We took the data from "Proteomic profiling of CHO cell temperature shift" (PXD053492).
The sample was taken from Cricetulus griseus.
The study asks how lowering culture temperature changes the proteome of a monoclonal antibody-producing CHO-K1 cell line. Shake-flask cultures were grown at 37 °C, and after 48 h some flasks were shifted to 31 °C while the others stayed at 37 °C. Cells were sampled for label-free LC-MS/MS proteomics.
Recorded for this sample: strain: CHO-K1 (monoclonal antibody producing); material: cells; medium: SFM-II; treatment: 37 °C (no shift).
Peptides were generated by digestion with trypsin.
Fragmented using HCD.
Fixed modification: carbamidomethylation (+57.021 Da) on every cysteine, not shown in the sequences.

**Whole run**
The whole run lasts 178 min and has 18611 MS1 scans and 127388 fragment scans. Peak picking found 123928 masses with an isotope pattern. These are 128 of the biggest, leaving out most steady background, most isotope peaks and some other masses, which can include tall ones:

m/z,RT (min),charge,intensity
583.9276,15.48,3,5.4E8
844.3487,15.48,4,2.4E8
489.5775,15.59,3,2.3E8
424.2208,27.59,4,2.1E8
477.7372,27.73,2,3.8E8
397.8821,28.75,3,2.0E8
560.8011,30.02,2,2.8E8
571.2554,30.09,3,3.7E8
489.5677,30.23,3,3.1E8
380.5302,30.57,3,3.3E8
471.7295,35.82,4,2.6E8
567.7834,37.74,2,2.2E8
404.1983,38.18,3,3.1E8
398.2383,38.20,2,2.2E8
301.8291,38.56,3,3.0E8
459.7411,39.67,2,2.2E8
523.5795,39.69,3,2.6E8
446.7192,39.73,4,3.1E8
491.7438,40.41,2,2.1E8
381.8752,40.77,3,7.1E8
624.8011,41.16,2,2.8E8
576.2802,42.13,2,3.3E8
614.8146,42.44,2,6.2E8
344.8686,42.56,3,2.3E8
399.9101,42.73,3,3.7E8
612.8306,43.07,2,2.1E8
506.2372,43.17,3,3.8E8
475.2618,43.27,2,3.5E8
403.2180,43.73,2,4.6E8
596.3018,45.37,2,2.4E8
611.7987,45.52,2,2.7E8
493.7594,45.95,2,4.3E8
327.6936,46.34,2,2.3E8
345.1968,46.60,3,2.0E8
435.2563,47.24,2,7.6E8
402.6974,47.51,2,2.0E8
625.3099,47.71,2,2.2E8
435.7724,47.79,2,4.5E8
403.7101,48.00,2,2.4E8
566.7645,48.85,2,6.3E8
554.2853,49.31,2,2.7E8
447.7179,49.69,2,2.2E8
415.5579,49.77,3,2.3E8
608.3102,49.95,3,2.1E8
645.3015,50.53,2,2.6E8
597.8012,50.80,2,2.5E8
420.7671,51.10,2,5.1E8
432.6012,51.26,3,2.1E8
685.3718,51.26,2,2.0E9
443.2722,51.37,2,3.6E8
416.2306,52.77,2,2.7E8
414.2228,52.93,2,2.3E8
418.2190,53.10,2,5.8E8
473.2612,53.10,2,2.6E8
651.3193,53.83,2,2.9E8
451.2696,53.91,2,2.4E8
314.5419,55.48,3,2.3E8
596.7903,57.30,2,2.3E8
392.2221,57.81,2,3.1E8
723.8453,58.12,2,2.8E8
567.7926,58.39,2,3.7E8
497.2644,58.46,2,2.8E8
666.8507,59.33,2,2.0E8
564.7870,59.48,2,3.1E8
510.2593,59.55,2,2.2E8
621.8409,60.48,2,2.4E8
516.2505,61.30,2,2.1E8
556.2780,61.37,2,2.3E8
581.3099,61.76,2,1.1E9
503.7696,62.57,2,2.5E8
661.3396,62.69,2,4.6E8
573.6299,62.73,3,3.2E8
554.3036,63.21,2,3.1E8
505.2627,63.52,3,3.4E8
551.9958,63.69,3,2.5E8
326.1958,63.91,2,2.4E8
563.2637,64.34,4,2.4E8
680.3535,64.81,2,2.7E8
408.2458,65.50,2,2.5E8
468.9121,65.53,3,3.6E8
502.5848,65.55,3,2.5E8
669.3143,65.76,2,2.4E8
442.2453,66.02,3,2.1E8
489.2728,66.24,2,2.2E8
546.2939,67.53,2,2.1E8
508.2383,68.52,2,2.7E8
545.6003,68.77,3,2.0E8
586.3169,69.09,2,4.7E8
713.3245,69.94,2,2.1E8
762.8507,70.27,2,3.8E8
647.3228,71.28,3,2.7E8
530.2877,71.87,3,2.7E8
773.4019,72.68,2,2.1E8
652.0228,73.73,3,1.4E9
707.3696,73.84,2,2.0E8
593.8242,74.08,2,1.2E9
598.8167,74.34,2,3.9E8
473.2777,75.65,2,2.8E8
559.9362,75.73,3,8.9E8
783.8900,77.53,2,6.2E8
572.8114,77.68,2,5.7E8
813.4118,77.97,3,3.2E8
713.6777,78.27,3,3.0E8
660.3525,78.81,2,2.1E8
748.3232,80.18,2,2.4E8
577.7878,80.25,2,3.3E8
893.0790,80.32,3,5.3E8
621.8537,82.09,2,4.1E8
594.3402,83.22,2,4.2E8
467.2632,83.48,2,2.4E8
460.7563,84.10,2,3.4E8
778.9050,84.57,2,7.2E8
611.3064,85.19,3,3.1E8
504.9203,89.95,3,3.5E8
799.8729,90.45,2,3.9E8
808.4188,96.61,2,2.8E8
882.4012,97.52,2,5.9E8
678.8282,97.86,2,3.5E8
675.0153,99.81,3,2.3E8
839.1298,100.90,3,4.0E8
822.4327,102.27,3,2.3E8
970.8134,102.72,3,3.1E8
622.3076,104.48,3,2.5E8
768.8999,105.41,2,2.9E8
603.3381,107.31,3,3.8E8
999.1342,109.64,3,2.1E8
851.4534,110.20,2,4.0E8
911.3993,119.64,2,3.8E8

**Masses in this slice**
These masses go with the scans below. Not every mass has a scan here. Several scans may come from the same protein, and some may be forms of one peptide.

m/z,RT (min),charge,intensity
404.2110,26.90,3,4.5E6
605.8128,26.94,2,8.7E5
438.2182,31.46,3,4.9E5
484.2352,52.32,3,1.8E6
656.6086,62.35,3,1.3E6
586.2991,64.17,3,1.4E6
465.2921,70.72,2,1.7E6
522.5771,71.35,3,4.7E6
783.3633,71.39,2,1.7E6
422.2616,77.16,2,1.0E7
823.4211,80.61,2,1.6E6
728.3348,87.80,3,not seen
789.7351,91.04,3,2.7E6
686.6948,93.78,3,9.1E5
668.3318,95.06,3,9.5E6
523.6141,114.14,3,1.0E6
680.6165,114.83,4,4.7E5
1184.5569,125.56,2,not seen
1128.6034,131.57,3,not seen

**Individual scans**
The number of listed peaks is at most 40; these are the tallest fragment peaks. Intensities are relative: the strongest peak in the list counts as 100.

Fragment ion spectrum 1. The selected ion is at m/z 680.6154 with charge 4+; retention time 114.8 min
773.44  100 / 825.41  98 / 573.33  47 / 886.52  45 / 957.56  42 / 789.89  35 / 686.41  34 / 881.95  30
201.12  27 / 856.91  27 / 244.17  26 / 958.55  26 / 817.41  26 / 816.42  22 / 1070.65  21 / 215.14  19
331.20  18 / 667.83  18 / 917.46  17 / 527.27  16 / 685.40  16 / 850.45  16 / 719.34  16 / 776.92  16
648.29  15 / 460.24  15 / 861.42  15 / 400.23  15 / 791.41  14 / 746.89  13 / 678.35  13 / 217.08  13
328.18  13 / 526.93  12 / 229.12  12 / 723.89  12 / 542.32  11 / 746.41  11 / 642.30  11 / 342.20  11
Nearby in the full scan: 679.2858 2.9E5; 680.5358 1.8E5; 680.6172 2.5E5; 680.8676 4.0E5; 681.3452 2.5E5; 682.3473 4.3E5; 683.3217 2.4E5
Assignments: 201.12 -> internal-LS; 215.14 -> internal-LT; 217.08 -> internal-ES; 229.12 -> internal-ID; 244.17 -> y2; 328.18 -> b3; 331.20 -> y3; 342.20 -> internal-IDL; 460.24 -> y4; 526.93 -> b14+++; 527.27 -> b14+++ 13C; 542.32 -> b5; 573.33 -> y5; 686.41 -> y6; 773.44 -> y7; 789.89 -> b14++; 816.42 -> b15-H2O++; 825.41 -> b15++; 881.95 -> b16++; 886.52 -> y8; 957.56 -> y9; 1070.65 -> y10
Possible identities:
  VIDLTHDNKDDLQAAIALSLLESPK: 99%
From: Ubiquitin carboxyl-terminal hydrolase 28 (Usp28, A0A9J7JN87)

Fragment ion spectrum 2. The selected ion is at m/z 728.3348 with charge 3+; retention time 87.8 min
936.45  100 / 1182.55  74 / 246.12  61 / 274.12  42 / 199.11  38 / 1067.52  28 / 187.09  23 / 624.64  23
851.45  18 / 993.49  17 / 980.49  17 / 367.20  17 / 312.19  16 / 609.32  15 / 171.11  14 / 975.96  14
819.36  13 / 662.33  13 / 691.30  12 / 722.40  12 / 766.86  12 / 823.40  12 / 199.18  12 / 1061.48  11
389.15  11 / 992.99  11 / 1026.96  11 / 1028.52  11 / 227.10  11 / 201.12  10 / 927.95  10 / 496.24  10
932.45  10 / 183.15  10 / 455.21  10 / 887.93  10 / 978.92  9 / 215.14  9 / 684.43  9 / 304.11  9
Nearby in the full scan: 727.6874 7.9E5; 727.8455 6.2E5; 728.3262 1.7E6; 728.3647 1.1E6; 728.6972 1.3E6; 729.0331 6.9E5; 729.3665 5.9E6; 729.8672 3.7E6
Assignments: 496.24 -> y8-NH3++; 975.96 -> y16++
Possible identities:
  MTDAERDQIDQDAQIFMR: 60%
From: Syntaxin-18 (Stx18, G3GWE3), if the peptide is right

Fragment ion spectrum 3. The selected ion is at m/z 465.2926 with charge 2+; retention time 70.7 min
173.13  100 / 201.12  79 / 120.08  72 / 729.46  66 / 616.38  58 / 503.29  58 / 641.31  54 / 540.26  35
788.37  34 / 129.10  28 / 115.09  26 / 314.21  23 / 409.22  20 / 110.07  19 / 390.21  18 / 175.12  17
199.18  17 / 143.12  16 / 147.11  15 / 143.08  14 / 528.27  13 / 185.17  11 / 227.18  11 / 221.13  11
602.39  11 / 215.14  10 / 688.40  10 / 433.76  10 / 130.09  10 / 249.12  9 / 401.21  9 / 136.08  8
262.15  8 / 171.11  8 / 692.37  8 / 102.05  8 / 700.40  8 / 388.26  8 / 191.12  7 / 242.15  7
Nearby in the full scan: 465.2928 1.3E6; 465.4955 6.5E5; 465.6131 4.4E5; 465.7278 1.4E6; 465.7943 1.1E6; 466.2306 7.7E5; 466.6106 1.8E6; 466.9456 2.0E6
Assignments: 173.13 -> a2; 175.12 -> y1; 199.18 -> internal-LL-CO; 201.12 -> b2; 227.18 -> internal-LL; 242.15 -> internal-IQ; 262.15 -> y2; 314.21 -> b3; 390.21 -> y3; 503.29 -> y4; 616.38 -> y5; 729.46 -> y6
Possible identities:
  SLLLIQSR: 99%
From: Eyes absent homolog (Eya3, A0A9J7JC04)

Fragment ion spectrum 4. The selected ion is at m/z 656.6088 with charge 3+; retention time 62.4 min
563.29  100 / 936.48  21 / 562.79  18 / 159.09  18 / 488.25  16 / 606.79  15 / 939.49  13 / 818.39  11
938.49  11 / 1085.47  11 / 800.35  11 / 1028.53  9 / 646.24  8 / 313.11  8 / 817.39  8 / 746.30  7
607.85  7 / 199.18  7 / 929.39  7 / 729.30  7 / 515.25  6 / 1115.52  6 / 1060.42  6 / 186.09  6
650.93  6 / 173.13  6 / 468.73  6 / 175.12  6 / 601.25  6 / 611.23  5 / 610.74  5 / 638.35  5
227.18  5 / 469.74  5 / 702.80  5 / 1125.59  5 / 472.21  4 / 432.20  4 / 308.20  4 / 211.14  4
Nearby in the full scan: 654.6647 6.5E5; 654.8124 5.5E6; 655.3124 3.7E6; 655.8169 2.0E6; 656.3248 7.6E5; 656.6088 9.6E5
Assignments: 175.12 -> y1; 313.11 -> b3-NH3; 472.21 -> y3; 601.25 -> y4; 610.74 -> y9++; 646.24 -> y10++; 650.93 -> precursor-NH3+++; 702.80 -> y11++; 729.30 -> y5; 746.30 -> y12++; 800.35 -> y6; 929.39 -> y7; 1060.42 -> y8
Possible identities:
  QSNFSLACMEAQEHCR: 99%
From: Malonyl-CoA-acyl carrier protein transacylase, mitochondrial (I79_015852, G3HXT8)

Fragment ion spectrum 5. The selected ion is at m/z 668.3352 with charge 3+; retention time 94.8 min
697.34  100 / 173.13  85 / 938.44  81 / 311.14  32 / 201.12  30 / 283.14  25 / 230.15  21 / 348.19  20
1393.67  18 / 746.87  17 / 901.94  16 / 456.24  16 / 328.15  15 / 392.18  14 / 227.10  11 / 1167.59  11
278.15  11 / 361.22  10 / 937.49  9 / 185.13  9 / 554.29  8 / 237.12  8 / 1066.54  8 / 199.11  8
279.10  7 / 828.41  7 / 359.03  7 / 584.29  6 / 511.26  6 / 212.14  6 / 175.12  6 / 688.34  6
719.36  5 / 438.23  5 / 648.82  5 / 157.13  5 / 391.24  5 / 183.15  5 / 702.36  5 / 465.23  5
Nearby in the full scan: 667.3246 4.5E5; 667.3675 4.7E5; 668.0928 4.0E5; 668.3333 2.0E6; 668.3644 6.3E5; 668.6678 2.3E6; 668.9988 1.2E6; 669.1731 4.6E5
Assignments: 173.13 -> a2; 175.12 -> y1; 199.11 -> internal-PE-CO; 201.12 -> b2; 212.14 -> internal-TK-H2O; 227.10 -> internal-PE; 230.15 -> internal-TK; 283.14 -> internal-FY-CO; 311.14 -> internal-FY; 328.15 -> internal-PET; 348.19 -> b3; 361.22 -> y3; 456.24 -> internal-PETK; 511.26 -> b4; 584.29 -> y10++; 648.82 -> y11++; 688.34 -> y12-H2O++; 697.34 -> y12++; 746.87 -> y13++; 828.41 -> y14++; 901.94 -> y15++; 938.44 -> y8; 1066.54 -> y9; 1167.59 -> y10; 1393.67 -> y12
Possible identities:
  SIFYVPETKPSMFDVSR: 99%
From: Heat shock protein 75 kDa, mitochondrial (Trap1, G3I027)

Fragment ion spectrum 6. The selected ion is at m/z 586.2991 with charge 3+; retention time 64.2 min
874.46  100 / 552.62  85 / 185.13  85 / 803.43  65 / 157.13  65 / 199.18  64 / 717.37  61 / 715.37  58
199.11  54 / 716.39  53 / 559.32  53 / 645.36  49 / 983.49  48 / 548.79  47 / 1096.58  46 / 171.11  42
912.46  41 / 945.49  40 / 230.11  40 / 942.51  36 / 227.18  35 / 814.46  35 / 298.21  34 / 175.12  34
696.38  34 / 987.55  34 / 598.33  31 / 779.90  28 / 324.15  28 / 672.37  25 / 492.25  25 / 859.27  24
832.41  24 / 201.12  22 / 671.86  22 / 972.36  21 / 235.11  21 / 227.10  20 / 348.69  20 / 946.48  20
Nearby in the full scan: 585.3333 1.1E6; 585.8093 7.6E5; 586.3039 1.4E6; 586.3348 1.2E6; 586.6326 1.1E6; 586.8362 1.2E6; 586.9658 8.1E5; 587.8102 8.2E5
Assignments: 171.11 -> a2; 175.12 -> y1; 199.11 -> b2; 348.69 -> y6++; 492.25 -> y9++; 548.79 -> y10++; 552.62 -> y15+++; 559.32 -> y5; 598.33 -> y11++; 671.86 -> y12++; 672.37 -> y12++ 13C; 696.38 -> y6; 715.37 -> y13++; 779.90 -> y14++; 912.46 -> y8; 983.49 -> y9; 1096.58 -> y10
Possible identities:
  TPESFVLASEHSTPVR: 99%
From: Tyrosine-protein phosphatase non-receptor type 12 (Ptpn12, A0A9J7F2A0)

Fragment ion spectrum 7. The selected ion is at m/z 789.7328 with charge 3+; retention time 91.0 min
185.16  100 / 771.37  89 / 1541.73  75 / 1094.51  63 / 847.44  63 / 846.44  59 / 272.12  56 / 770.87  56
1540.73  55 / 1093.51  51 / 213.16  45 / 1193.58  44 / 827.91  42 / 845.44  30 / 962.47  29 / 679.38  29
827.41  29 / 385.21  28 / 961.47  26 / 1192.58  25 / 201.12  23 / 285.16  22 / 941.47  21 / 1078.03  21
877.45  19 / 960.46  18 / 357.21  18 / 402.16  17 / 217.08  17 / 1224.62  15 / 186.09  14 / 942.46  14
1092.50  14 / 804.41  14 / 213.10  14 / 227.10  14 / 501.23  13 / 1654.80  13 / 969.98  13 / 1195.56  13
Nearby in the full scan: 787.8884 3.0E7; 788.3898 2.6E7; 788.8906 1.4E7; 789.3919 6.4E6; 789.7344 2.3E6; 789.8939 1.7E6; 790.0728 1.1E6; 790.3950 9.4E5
Assignments: 185.16 -> a2; 213.16 -> b2; 285.16 -> internal-GQV; 402.16 -> internal-SEGQ; 770.87 -> y13++; 771.37 -> y13++ 13C; 804.41 -> y7; 827.41 -> y14++; 827.91 -> y14++ 13C; 941.47 -> y8; 1540.73 -> y13; 1541.73 -> y13 13C
Possible identities:
  LVSEGQVLPEMEIHLQTDAEK with an M+1 precursor: 50%
  LVSEGQ[+0.9840]VLPEMEIHLQTDAEK: 35%
From: Heat shock protein 75 kDa, mitochondrial (Trap1, G3I027)

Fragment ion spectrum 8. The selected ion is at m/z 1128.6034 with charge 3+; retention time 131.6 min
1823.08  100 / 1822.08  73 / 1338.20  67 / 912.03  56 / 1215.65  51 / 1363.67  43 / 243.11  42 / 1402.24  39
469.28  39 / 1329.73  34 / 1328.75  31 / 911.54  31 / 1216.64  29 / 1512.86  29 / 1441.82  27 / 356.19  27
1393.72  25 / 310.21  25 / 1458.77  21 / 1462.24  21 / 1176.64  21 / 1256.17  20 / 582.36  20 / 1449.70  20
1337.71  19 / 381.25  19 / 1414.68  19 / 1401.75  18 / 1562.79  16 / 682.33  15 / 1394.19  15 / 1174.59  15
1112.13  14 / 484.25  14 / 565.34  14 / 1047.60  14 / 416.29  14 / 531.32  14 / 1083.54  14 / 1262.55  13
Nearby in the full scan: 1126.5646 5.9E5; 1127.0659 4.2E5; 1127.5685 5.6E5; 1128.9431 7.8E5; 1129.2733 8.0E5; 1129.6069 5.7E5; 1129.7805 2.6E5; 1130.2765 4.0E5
Assignments: 310.21 -> internal-PLV; 356.19 -> internal-LNQ; 381.25 -> internal-GIPL; 416.29 -> y4; 469.28 -> b4; 531.32 -> y5; 565.34 -> b5-NH3; 582.36 -> b5; 911.54 -> y17++; 912.03 -> y17++ 13C; 1215.65 -> y11; 1256.17 -> y23++; 1328.75 -> y12; 1337.71 -> y24++; 1401.75 -> y25++; 1441.82 -> y13; 1512.86 -> y14; 1562.79 -> b28++; 1822.08 -> y17; 1823.08 -> y17 13C
Possible identities:
  LLNQLQYCEETGIPLVAIIGEQELKDGVIK: 90%
From: Histidine--tRNA ligase, cytoplasmic (Hars1, A0A8C2LIL4)

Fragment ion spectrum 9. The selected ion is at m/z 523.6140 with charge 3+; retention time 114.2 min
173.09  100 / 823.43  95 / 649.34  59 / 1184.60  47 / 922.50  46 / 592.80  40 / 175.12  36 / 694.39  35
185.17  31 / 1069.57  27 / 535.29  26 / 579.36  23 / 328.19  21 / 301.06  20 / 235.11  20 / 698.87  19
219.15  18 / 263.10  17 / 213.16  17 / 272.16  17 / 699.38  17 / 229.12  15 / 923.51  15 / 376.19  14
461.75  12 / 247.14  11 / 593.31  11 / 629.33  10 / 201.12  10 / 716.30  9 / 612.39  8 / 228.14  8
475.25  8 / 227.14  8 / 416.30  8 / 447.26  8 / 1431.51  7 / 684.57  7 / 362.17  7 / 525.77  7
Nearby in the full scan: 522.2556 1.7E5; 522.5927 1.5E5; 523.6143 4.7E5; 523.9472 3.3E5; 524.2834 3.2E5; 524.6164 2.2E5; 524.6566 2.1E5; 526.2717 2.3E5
Assignments: 173.09 -> b2; 175.12 -> y1; 185.17 -> internal-VL-CO; 201.12 -> internal-LD-CO; 213.16 -> internal-VL; 219.15 -> internal-FV-CO; 229.12 -> internal-LD; 235.11 -> internal-DF-CO; 247.14 -> internal-FV; 263.10 -> internal-DF; 272.16 -> b3; 328.19 -> internal-VLD; 362.17 -> internal-DFV; 376.19 -> internal-LDF; 416.30 -> y3; 461.75 -> y7++; 475.25 -> internal-VLDF; 535.29 -> y8++; 579.36 -> y4; 592.80 -> y9++; 629.33 -> b6-H2O; 649.34 -> y10++; 694.39 -> y5; 698.87 -> y11++; 823.43 -> y6; 922.50 -> y7; 1069.57 -> y8; 1184.60 -> y9
Possible identities:
  TAVLDFVEDYLKR: 99%
From: Syntaxin-18 (Stx18, G3GWE3)

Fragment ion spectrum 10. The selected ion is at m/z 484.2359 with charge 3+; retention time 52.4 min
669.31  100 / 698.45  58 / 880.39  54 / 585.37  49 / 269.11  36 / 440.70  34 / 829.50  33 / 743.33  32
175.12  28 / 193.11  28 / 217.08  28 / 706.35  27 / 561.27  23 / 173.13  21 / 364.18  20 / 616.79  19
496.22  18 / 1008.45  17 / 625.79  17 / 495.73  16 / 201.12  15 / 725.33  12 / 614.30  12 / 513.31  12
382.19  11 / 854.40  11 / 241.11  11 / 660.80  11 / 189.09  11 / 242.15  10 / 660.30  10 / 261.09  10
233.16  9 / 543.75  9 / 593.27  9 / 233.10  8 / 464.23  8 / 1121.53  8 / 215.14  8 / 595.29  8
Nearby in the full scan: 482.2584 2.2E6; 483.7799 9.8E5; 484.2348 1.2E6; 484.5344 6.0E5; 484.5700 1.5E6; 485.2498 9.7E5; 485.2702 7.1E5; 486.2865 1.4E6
Assignments: 173.13 -> a2; 175.12 -> y1; 189.09 -> internal-SE-CO; 201.12 -> b2; 217.08 -> internal-SE; 242.15 -> internal-LQ; 440.70 -> y6++; 495.73 -> y7-H2O++; 496.22 -> y7-NH3++; 561.27 -> y8++; 616.79 -> y9-H2O++; 625.79 -> y9++; 660.30 -> y10-H2O++; 660.80 -> y10-NH3++; 669.31 -> y10++; 743.33 -> y5; 880.39 -> y6; 1008.45 -> y7; 1121.53 -> y8
Possible identities:
  ISELQHEEFYR: 99%
From: Heat shock protein 75 kDa, mitochondrial (Trap1, G3I027)

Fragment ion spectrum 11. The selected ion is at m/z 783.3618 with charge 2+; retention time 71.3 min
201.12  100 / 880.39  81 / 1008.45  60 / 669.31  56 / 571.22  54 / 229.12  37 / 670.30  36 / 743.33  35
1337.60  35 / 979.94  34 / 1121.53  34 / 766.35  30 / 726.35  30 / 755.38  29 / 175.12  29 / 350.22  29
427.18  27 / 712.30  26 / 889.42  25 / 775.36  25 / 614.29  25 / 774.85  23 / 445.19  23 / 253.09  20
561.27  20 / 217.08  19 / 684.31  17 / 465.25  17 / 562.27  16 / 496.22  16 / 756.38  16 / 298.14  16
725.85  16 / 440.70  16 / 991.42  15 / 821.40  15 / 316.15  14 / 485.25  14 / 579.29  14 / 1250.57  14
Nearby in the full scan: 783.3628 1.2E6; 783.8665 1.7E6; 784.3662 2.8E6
Against scan 10, this peptide measures about 115.02 Da heavier. Shared peaks include scan 10's y1, y5, y6, y6++, y7, y8, y8++ and y10++. Shifted by that mass: scan 10's b2 to 316.15 (b3 here).
Assignments: 175.12 -> y1; 201.12 -> a2; 217.08 -> internal-SE; 229.12 -> b2; 298.14 -> b3-H2O; 316.15 -> b3; 427.18 -> b4-H2O; 440.70 -> y6++; 445.19 -> b4; 485.25 -> y3; 496.22 -> y7-NH3++; 561.27 -> y8++; 614.29 -> y4; 669.31 -> y10++; 725.85 -> y11++; 743.33 -> y5; 774.85 -> precursor-NH3++; 775.36 -> precursor-NH3++ 13C; 880.39 -> y6; 991.42 -> y7-NH3; 1008.45 -> y7; 1121.53 -> y8; 1250.57 -> y9; 1337.60 -> y10
Possible identities:
  DISELQHEEFYR: 99%
From: Heat shock protein 75 kDa, mitochondrial (Trap1, G3I027)

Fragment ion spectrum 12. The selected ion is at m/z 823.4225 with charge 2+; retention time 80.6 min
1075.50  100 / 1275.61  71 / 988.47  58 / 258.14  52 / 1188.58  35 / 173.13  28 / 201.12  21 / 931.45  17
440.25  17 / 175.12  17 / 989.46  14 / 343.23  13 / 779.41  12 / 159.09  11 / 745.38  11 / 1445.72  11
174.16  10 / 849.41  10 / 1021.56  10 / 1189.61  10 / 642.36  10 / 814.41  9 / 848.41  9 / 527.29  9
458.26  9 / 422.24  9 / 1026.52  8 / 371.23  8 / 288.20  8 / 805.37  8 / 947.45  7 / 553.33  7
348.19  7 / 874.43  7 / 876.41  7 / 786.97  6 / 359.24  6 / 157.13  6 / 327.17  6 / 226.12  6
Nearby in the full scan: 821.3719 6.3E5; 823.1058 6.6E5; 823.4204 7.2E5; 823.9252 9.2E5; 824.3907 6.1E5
Assignments: 173.13 -> a2; 175.12 -> y1; 201.12 -> b2; 258.14 -> b3; 288.20 -> y2; 343.23 -> a4; 359.24 -> y3; 371.23 -> b4; 440.25 -> b5-H2O; 458.26 -> b5; 553.33 -> b6-H2O; 745.38 -> y6; 814.41 -> precursor-H2O++; 874.43 -> y7; 931.45 -> y8; 988.47 -> y9; 1075.50 -> y10; 1188.58 -> y11; 1275.61 -> y12; 1445.72 -> y14
Possible identities:
  SLGLSLSGGEQEEALR: 99%
From: N-acetyl-D-glucosamine kinase (Nagk, A0A8C2L9W5)

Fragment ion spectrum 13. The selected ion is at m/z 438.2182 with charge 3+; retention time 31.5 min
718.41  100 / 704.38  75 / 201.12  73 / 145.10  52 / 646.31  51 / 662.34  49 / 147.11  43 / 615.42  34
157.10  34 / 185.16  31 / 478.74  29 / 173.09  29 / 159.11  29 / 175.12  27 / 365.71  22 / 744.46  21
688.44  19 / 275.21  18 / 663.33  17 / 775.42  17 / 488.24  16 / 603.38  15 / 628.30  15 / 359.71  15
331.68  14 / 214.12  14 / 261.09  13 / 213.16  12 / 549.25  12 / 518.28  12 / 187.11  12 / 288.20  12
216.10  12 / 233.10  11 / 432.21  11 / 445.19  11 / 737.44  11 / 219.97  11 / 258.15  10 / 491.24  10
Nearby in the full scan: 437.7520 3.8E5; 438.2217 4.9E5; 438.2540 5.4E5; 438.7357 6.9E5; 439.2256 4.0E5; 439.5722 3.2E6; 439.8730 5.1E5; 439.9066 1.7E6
Assignments: 147.11 -> y1; 216.10 -> a2; 258.15 -> y2-H2O; 432.21 -> precursor-H2O+++; 478.74 -> y10++; 491.24 -> y5; 628.30 -> y6
Possible identities:
  QDLGGTLHSGAEK: 90%
From: Tyrosine-protein phosphatase non-receptor type 12 (Ptpn12, A0A9J7F2A0)

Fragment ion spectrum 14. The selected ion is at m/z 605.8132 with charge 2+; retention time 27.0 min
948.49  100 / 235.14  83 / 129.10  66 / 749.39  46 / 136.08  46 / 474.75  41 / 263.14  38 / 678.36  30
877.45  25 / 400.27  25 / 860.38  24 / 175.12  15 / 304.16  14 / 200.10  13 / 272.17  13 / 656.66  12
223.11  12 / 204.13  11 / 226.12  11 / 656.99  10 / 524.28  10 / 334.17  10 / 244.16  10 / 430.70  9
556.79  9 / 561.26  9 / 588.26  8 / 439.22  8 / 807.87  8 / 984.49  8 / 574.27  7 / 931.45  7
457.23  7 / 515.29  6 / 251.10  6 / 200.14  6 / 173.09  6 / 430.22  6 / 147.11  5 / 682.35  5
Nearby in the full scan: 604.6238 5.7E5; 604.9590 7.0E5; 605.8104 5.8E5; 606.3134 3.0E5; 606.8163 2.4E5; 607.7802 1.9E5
Assignments: 136.08 -> immonium Y; 175.12 -> y1; 200.10 -> internal-AQ; 235.14 -> a2; 263.14 -> b2; 272.17 -> y2; 334.17 -> b3; 400.27 -> y3; 430.22 -> y7-H2O++; 439.22 -> y7++; 474.75 -> y8++; 515.29 -> y4; 524.28 -> y9++; 678.36 -> y5; 749.39 -> y6; 877.45 -> y7; 931.45 -> y8-NH3; 948.49 -> y8
Possible identities:
  YVAQAYDKPR: 99%
From: Heat shock protein 75 kDa, mitochondrial (Trap1, G3I027)

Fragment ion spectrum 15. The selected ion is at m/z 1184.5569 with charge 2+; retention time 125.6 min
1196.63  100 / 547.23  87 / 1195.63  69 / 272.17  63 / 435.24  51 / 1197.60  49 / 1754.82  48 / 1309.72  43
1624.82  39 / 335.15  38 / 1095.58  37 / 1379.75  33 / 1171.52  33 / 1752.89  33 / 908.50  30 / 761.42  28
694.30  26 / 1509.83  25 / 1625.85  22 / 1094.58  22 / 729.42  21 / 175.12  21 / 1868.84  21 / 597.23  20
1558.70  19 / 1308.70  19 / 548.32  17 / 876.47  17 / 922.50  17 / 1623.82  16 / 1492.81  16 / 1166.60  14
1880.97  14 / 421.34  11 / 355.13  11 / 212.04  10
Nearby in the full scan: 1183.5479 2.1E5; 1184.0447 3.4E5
Assignments: 175.12 -> y1; 335.15 -> y2; 547.23 -> y4; 694.30 -> y5; 1171.52 -> y9; 1197.60 -> b11; 1558.70 -> y12; 1754.82 -> y14; 1868.84 -> y15
Possible identities:
  SLGIENPVCQVSNYLFPDCR: 90%
From: Malonyl-CoA-acyl carrier protein transacylase, mitochondrial (I79_015852, G3HXT8)

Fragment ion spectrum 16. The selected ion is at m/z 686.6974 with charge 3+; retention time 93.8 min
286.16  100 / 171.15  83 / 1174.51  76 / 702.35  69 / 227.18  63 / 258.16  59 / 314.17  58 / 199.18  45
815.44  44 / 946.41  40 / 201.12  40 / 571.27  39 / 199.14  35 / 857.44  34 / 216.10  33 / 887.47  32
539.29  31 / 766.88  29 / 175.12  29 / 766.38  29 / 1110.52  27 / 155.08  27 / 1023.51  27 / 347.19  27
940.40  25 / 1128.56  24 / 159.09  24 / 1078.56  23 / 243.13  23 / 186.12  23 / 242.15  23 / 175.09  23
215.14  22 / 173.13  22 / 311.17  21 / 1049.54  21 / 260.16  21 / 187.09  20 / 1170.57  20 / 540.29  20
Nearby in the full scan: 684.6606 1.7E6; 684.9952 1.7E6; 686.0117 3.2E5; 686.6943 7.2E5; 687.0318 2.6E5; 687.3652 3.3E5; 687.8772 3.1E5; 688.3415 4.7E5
Assignments: 159.09 -> immonium W; 258.16 -> a2; 286.16 -> b2; 539.29 -> y5; 702.35 -> y6; 766.38 -> y14++; 766.88 -> y14++ 13C; 815.44 -> y7; 1049.54 -> y9; 1078.56 -> b10-H2O
Possible identities:
  VWIKPGAEQSFLYGNHVL: 90%
From: 60S ribosome subunit biogenesis protein NIP7 homolog (LOC100771208, A0A8C2LLW7)

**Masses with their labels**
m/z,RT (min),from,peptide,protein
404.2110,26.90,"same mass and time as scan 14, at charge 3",YVAQAYDKPR,Trap1
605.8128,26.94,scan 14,YVAQAYDKPR,Trap1
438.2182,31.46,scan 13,QDLGGTLHSGAEK,Ptpn12
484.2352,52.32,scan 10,ISELQHEEFYR,Trap1
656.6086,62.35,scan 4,QSNFSLACMEAQEHCR,"Malonyl-CoA-acyl carrier protein transacylase, mitochondrial (G3HXT8)"
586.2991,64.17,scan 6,TPESFVLASEHSTPVR,Ptpn12
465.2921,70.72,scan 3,SLLLIQSR,Eya3
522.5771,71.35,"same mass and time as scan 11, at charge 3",DISELQHEEFYR,Trap1
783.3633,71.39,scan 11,DISELQHEEFYR,Trap1
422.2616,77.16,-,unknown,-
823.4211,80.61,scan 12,SLGLSLSGGEQEEALR,Nagk
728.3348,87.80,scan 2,MTDAERDQIDQDAQIFMR (uncertain),"Stx18, if the peptide is right"
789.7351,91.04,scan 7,LVSEGQVLPEMEIHLQTDAEK with an M+1 precursor (uncertain),Trap1
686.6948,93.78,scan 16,VWIKPGAEQSFLYGNHVL,60S ribosome subunit biogenesis protein NIP7 homolog (A0A8C2LLW7)
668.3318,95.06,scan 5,SIFYVPETKPSMFDVSR,Trap1
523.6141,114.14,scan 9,TAVLDFVEDYLKR,Stx18
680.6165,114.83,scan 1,VIDLTHDNKDDLQAAIALSLLESPK,Usp28
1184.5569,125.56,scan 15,SLGIENPVCQVSNYLFPDCR,"Malonyl-CoA-acyl carrier protein transacylase, mitochondrial (G3HXT8)"
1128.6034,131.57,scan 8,LLNQLQYCEETGIPLVAIIGEQELKDGVIK,Hars1

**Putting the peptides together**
- Scans 4 and 15: 2 peptides of Malonyl-CoA-acyl carrier protein transacylase, mitochondrial (I79_015852, G3HXT8). These scans cover residues 247-282 of its 429 residues.
- Scans 5, 7, 10, 11 and 14: 5 peptides of Heat shock protein 75 kDa, mitochondrial (Trap1, G3I027). These scans cover residues 133-153, 307-328 and 343-359 of its 706 residues.
- Scans 6 and 13: 2 peptides of Tyrosine-protein phosphatase non-receptor type 12 (Ptpn12, A0A9J7F2A0). These scans cover residues 651-663 and 679-694 of its 776 residues.